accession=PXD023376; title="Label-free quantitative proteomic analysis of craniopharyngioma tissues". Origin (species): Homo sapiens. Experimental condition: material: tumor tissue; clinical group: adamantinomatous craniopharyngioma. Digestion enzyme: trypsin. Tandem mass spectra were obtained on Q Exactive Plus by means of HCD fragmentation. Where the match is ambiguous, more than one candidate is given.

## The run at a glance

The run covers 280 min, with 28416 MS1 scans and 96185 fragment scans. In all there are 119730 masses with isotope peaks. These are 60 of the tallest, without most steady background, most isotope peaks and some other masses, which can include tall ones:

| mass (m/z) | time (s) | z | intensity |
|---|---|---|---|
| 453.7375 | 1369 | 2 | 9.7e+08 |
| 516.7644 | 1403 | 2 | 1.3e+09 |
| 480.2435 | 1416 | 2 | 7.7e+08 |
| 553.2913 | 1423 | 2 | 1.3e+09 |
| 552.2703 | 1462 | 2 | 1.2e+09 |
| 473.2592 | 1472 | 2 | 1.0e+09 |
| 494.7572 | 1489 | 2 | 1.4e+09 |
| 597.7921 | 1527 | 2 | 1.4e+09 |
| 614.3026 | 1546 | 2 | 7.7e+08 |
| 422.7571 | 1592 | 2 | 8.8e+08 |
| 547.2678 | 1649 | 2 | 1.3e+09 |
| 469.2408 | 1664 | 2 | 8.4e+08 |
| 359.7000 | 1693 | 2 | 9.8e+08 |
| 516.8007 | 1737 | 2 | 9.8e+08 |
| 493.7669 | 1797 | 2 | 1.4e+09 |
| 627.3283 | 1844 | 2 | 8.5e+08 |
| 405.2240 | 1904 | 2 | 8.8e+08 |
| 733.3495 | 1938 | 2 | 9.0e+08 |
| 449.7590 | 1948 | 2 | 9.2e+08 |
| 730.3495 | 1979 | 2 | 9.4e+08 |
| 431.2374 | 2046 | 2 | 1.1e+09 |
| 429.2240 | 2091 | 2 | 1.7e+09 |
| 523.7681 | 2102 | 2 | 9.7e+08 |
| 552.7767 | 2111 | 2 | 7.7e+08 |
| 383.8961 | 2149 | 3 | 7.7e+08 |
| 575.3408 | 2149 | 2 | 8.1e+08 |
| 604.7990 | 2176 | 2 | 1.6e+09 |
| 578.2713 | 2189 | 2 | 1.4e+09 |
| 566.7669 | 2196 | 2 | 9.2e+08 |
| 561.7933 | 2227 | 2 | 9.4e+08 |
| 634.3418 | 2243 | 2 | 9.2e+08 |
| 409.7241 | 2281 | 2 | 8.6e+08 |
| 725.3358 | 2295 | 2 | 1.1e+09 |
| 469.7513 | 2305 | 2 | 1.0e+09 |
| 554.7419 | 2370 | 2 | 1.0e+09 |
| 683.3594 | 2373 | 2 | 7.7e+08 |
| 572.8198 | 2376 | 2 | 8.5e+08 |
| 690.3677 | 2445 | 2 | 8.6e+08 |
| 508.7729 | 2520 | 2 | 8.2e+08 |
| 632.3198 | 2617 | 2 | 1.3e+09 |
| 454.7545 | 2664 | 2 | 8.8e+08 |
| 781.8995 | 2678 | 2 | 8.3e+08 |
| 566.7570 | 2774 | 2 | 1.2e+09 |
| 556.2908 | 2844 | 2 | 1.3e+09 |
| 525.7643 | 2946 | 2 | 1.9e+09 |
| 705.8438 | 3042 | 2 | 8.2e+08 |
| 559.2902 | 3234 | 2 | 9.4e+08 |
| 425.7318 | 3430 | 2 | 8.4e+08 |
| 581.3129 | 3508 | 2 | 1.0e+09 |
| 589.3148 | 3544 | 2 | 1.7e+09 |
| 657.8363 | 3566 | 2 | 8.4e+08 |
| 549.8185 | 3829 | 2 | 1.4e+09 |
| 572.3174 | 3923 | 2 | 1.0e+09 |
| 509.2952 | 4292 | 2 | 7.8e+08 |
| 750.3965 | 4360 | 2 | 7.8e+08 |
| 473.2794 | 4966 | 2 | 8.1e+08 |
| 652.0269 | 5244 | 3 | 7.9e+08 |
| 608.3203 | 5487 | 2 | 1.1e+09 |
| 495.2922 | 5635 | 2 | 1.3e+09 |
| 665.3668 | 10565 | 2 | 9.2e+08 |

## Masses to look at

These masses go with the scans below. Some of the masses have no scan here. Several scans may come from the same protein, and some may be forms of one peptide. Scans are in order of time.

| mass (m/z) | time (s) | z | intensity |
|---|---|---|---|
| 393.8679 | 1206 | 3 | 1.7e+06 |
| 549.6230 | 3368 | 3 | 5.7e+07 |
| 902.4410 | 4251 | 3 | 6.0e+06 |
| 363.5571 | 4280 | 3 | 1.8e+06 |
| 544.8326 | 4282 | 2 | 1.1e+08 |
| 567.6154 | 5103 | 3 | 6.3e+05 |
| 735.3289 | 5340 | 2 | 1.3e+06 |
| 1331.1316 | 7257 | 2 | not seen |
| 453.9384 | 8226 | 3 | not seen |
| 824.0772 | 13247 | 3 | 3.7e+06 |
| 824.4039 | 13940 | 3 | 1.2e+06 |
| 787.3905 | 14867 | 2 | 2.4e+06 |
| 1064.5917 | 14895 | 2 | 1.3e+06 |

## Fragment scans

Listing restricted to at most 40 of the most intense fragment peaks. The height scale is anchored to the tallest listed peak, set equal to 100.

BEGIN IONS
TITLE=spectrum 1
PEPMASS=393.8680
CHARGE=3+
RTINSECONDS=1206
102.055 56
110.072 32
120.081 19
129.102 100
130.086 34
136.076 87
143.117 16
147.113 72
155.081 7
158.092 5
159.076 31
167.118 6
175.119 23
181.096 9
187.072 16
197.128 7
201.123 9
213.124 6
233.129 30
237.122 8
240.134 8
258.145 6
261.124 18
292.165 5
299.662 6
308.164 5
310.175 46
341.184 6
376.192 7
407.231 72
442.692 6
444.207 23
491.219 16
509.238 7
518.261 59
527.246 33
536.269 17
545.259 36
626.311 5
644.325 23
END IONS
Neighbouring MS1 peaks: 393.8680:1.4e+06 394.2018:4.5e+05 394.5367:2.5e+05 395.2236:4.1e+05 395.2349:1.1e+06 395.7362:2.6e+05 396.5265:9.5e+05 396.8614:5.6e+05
Peptide candidates: {"KEGETVEPYK": "99%"}
Source protein: ATP-dependent RNA helicase A (DHX9, Q08211)
Peak labels:
immonium E 102.055
y1-H2O 129.102
y1-NH3 130.086
immonium Y 136.076
y1 147.113
internal EG-CO 159.076
internal EG 187.072
internal TV 201.123
internal PY-CO 233.129
b2-H2O 240.134
b2 258.145
internal PY 261.124
y2-H2O 292.165
y2 310.175
y3 407.231
b4 444.207
y4-H2O 518.261
b5-H2O 527.246
y4 536.269
b5 545.259
b6-H2O 626.311
b6 644.325

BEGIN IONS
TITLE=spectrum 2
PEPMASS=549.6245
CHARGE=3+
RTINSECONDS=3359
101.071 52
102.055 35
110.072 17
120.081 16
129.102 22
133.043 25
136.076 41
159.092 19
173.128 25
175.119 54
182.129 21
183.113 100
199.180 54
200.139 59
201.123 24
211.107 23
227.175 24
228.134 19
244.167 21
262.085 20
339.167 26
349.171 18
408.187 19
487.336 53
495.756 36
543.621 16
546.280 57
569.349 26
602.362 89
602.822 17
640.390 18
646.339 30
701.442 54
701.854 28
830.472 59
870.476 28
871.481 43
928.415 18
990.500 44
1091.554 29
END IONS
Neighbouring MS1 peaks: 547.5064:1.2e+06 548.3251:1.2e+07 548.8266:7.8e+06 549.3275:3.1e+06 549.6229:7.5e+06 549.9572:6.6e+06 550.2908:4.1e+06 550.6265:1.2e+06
Peptide candidates: not identified

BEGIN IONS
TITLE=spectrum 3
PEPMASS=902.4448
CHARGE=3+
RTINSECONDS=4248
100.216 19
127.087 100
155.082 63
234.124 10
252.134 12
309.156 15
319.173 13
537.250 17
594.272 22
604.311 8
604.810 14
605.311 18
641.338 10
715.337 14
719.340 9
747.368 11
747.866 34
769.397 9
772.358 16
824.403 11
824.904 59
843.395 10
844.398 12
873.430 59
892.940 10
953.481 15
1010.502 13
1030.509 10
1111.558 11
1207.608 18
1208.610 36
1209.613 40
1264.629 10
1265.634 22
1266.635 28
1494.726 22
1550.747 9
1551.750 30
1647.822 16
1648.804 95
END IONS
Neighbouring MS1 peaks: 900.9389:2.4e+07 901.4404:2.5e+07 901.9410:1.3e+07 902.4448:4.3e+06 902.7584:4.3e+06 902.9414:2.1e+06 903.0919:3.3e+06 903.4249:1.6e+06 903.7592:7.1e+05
Peptide candidates: no confident match

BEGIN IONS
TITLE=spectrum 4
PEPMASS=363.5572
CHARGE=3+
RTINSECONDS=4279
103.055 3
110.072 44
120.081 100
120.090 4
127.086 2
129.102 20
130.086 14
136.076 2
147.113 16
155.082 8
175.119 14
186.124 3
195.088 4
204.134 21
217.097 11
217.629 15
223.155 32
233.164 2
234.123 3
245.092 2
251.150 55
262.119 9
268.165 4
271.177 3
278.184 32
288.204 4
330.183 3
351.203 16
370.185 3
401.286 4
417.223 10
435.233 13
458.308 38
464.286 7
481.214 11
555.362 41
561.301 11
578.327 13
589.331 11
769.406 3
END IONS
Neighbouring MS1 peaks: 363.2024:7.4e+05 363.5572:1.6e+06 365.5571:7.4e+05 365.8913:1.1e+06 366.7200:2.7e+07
Peptide candidates: {"HLPSVPGLLR": "99%"}
Source protein: Amine oxidase [flavin-containing] B (MAOB, P27338)
Peak labels:
immonium H 110.072
internal PG-CO 127.086
internal PG 155.082
y1 175.119
a2 223.155
b2 251.150
internal PGL 268.165
y2-NH3 271.177
y5²⁺ 278.184
y2 288.204
y3 401.286
b4-H2O 417.223
b4 435.233
y4 458.308
y5 555.362

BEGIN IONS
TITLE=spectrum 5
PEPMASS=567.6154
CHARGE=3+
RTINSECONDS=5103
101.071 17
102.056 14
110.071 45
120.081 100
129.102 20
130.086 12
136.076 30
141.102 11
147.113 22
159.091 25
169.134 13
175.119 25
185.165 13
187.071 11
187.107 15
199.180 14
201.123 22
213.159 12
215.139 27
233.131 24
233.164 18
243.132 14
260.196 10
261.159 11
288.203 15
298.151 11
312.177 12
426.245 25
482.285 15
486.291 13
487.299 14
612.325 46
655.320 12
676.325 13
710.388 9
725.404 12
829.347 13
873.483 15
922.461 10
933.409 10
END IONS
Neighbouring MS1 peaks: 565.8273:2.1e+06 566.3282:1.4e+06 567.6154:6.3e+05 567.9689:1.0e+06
Peptide candidates: {"HYTPSENFIWGPPR": "90%"}
Source protein: Opioid growth factor receptor-like protein 1 (OGFRL1, Q5TC84)
Peak labels:
immonium E 102.056
immonium H 110.071
immonium F 120.081
immonium Y 136.076
immonium W 159.091
y1 175.119
internal FI-CO 233.164
internal FI 261.159
y5-NH3²⁺ 298.151
y4 426.245
y5 612.325
y6 725.404
b7 829.347

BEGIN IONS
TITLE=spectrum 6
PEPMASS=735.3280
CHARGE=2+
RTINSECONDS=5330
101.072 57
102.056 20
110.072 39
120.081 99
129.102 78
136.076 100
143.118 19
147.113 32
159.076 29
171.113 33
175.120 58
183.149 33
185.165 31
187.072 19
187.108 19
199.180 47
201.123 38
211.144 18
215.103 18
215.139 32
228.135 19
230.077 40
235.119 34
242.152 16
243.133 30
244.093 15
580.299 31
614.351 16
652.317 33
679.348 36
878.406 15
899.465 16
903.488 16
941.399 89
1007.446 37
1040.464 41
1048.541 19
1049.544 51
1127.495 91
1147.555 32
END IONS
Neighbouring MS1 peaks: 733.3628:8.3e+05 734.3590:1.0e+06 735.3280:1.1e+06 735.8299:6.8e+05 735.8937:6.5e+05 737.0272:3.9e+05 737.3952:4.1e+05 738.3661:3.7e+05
Peptide candidates: {"VDFTEEEISNMR": "60%", "VDFTEEEIN(deam)NMK": "5%"}
Source protein: Ras GTPase-activating-like protein IQGAP2 (IQGAP2, Q13576), if the peptide is right
Peak labels under the best match:
immonium E 102.056
immonium F 120.081
y1 175.120
a2 187.108
b2 215.103
y7 878.406
y8 1007.446

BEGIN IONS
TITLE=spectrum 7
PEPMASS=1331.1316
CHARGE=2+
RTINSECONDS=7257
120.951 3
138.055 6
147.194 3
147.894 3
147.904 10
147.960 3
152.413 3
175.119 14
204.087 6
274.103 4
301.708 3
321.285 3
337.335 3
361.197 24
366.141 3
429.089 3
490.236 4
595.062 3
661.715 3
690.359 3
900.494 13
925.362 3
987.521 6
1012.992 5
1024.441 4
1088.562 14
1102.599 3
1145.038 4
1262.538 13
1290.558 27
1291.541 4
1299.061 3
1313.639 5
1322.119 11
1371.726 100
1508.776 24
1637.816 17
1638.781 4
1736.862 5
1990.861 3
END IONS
Peptide candidates: {"SGEVYTC(cam)QVEHPSVTSPLTVEWR": "99%"}
Source protein: HLA class II histocompatibility antigen, DRB1 beta chain (HLA-DRB1, P01911) (or a close relative)
Peak labels:
y1 175.119
b3 274.103
y2 361.197
y3 490.236
y5 690.359
y7 900.494
b8 925.362
y8 987.521
y17²⁺ 1012.992
b9 1024.441
y9 1088.562
y19²⁺ 1145.038
a11 1262.538
b11 1290.558
precursor-H2O²⁺ 1322.119
y12 1371.726
y13 1508.776
y14 1637.816

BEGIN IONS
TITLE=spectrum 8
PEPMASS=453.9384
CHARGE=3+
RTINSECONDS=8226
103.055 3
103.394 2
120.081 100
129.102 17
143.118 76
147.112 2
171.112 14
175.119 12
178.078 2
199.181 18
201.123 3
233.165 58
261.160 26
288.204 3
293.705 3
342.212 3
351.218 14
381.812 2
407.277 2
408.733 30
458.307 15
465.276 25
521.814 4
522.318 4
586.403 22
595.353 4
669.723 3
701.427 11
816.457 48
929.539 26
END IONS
Peptide candidates: {"GLFIIDDKGILR": "99%"}
Source protein: Peroxiredoxin-1 (PRDX1, Q06830) (or a close relative)
Peak labels:
immonium F 120.081
a2 143.118
b2 171.112
y1 175.119
internal LF-CO 233.165
internal LF 261.160
y2 288.204
y5²⁺ 293.705
y6-H2O²⁺ 342.212
y6²⁺ 351.218
y7²⁺ 408.733
y4 458.307
y8²⁺ 465.276
y9²⁺ 521.814
y9²⁺ 13C 522.318
y5 586.403
y10²⁺ 595.353
y6 701.427
y7 816.457
y8 929.539

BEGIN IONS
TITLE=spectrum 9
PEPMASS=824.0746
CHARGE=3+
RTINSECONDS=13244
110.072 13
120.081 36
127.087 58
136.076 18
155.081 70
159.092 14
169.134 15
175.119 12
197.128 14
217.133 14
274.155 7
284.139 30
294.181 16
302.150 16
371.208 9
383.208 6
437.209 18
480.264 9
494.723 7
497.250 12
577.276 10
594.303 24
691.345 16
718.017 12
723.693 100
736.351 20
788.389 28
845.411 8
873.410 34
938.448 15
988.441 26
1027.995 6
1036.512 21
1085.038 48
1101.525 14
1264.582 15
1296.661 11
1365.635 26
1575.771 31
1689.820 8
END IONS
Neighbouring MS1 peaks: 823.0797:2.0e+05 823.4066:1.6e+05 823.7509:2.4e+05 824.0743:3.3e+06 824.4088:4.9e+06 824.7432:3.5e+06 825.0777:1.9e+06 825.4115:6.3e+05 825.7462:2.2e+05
Peptide candidates: {"GPFPPVWNPITYLDHNNFWR": "99%"}
Source protein: Amine oxidase [flavin-containing] B (MAOB, P27338)
Peak labels:
immonium H 110.072
immonium F 120.081
a2 127.087
immonium Y 136.076
b2 155.081
immonium W 159.092
internal PV-CO 169.134
y1 175.119
internal PV 197.128
a3 274.155
b3-H2O 284.139
internal PPV 294.181
b3 302.150
internal PVW 383.208
y6²⁺ 437.209
internal PPVW 480.264
y7²⁺ 494.723
internal PVWN 497.250
internal PPVWN 594.303
y17³⁺ 723.693
y5 736.351
y12²⁺ 788.389
y13²⁺ 845.411
y6 873.410
y14²⁺ 938.448
y7 988.441
y16-NH3²⁺ 1027.995
y16²⁺ 1036.512
y17²⁺ 1085.038
y8 1101.525
y9 1264.582
y10 1365.635
y12 1575.771
y13 1689.820

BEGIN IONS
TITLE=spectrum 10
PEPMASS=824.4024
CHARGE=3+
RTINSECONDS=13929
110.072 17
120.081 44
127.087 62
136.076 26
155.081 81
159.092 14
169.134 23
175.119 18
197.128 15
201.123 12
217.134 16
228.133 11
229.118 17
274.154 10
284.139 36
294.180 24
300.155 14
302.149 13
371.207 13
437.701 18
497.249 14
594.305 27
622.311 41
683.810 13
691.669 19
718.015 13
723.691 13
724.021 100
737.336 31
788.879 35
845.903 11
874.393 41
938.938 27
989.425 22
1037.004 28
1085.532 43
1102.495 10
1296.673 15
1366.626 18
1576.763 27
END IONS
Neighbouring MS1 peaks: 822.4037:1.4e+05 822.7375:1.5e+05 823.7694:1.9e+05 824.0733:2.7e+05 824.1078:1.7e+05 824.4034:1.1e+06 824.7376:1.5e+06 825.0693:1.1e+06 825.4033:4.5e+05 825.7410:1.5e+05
Compared with scan 9, this peptide measures about 0.98 Da heavier. Recurring here: scan 9's b2, b3 and y1. Moved by the same mass, divided by the ion's charge: that scan's y5 to 737.336, y6 to 874.393, y6²⁺ to 437.701, y7 to 989.425, y8 to 1102.495.
Peptide candidates: {"GPFPPVWNPITYLDHN(deam)NFWR": "95%"}
Source protein: Amine oxidase [flavin-containing] B (MAOB, P27338)
Peak labels:
immonium H 110.072
immonium F 120.081
a2 127.087
immonium Y 136.076
b2 155.081
immonium W 159.092
internal PV-CO 169.134
y1 175.119
internal PV 197.128
internal LD-CO 201.123
internal LD 229.118
a3 274.154
b3-H2O 284.139
internal PPV 294.180
b3 302.149
y6²⁺ 437.701
internal PVWN 497.249
internal PPVWN 594.305
y4 622.311
y10²⁺ 683.810
y17³⁺ 724.021
y5 737.336
y12²⁺ 788.879
y13²⁺ 845.903
y6 874.393
y14²⁺ 938.938
y7 989.425
y16²⁺ 1037.004
y17²⁺ 1085.532
y8 1102.495
y10 1366.626
y12 1576.763

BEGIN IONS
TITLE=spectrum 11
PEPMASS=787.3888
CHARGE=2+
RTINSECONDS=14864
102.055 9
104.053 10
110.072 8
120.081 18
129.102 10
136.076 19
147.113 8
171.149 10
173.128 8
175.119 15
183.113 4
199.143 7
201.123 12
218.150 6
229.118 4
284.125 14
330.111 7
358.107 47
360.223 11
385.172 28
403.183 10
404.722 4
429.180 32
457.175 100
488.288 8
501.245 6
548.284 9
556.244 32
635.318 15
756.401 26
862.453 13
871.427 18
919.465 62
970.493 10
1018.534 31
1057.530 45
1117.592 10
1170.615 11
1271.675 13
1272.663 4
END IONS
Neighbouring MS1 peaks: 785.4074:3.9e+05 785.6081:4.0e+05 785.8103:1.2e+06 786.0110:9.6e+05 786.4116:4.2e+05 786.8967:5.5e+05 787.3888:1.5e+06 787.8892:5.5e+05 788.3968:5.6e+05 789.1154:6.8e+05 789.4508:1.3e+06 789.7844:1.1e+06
Peptide candidates: {"C(pyrocam)DVVVVGGGISGMAAAK": "70%"}
Source protein: Amine oxidase [flavin-containing] B (MAOB, P27338), if the peptide is right
Peak labels:
immonium M 104.053
y1-H2O 129.102
y1 147.113
internal VV-CO 171.149
internal VV 199.143
y2-NH3 201.123
y2 218.150
a3 330.111
b3 358.107
y4 360.223
a4 429.180
b4 457.175
y6 548.284
b5 556.244
y7 635.318
y11 919.465
y12 1018.534
y13 1117.592

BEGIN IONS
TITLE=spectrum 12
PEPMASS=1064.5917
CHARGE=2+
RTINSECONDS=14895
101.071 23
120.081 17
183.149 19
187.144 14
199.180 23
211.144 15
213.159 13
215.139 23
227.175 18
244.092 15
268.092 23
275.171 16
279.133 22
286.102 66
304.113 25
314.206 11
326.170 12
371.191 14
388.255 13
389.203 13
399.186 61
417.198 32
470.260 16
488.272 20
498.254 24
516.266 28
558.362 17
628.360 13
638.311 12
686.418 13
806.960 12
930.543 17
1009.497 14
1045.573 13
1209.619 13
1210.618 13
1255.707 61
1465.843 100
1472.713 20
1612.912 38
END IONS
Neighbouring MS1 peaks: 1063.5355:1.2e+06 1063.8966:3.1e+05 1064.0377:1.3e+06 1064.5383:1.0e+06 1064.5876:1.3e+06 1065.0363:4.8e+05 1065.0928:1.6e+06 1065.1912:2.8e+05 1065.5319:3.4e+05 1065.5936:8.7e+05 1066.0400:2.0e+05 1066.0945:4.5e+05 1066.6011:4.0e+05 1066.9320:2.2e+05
Peptide candidates: {"N(deam)STIVFPLPIDMLQGIIGAK": "98%"}
Source protein: Stomatin (STOM, P27105)
Peak labels:
immonium Q 101.071
immonium F 120.081
internal PL-CO 183.149
internal TI-CO 187.144
internal II-CO 199.180
internal PL 211.144
internal IV 213.159
internal TI 215.139
internal II 227.175
y3 275.171
b3-H2O 286.102
b3 304.113
internal TIV 314.206
internal PID 326.170
y4 388.255
a4 389.203
b4-H2O 399.186
b4 417.198
a5 488.272
b5-H2O 498.254
b5 516.266
y6 558.362
y12²⁺ 628.360
y7 686.418
y15²⁺ 806.960
y9 930.543
y10 1045.573
y12 1255.707
y14 1465.843
y15 1612.912

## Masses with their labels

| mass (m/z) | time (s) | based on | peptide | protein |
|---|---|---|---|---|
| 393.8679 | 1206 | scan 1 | KEGETVEPYK | DHX9 |
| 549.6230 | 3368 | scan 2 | unlabelled | - |
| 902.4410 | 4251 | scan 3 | unlabelled | - |
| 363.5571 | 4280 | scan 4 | HLPSVPGLLR | MAOB |
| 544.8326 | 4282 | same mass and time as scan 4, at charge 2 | HLPSVPGLLR | MAOB |
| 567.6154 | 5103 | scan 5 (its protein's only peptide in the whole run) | HYTPSENFIWGPPR | OGFRL1 (rests on one peptide) |
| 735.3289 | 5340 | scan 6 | VDFTEEEISNMR (uncertain) | IQGAP2, if the peptide is right |
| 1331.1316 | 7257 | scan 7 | SGEVYTC(cam)QVEHPSVTSPLTVEWR | HLA-DRB1 (or a close relative) |
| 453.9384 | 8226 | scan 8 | GLFIIDDKGILR | PRDX1 (or a close relative) |
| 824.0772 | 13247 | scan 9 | GPFPPVWNPITYLDHNNFWR | MAOB |
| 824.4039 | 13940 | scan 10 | GPFPPVWNPITYLDHN(deam)NFWR | MAOB |
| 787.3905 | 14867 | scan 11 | C(pyrocam)DVVVVGGGISGMAAAK (uncertain) | MAOB, if the peptide is right |
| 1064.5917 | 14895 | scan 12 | N(deam)STIVFPLPIDMLQGIIGAK | STOM |

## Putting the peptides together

- Scans 4, 9 and 10: 2 peptides of Amine oxidase [flavin-containing] B (MAOB, P27338). These scans cover residues 101-120 and 485-494 of its 520 residues. Scan 11 may belong here too.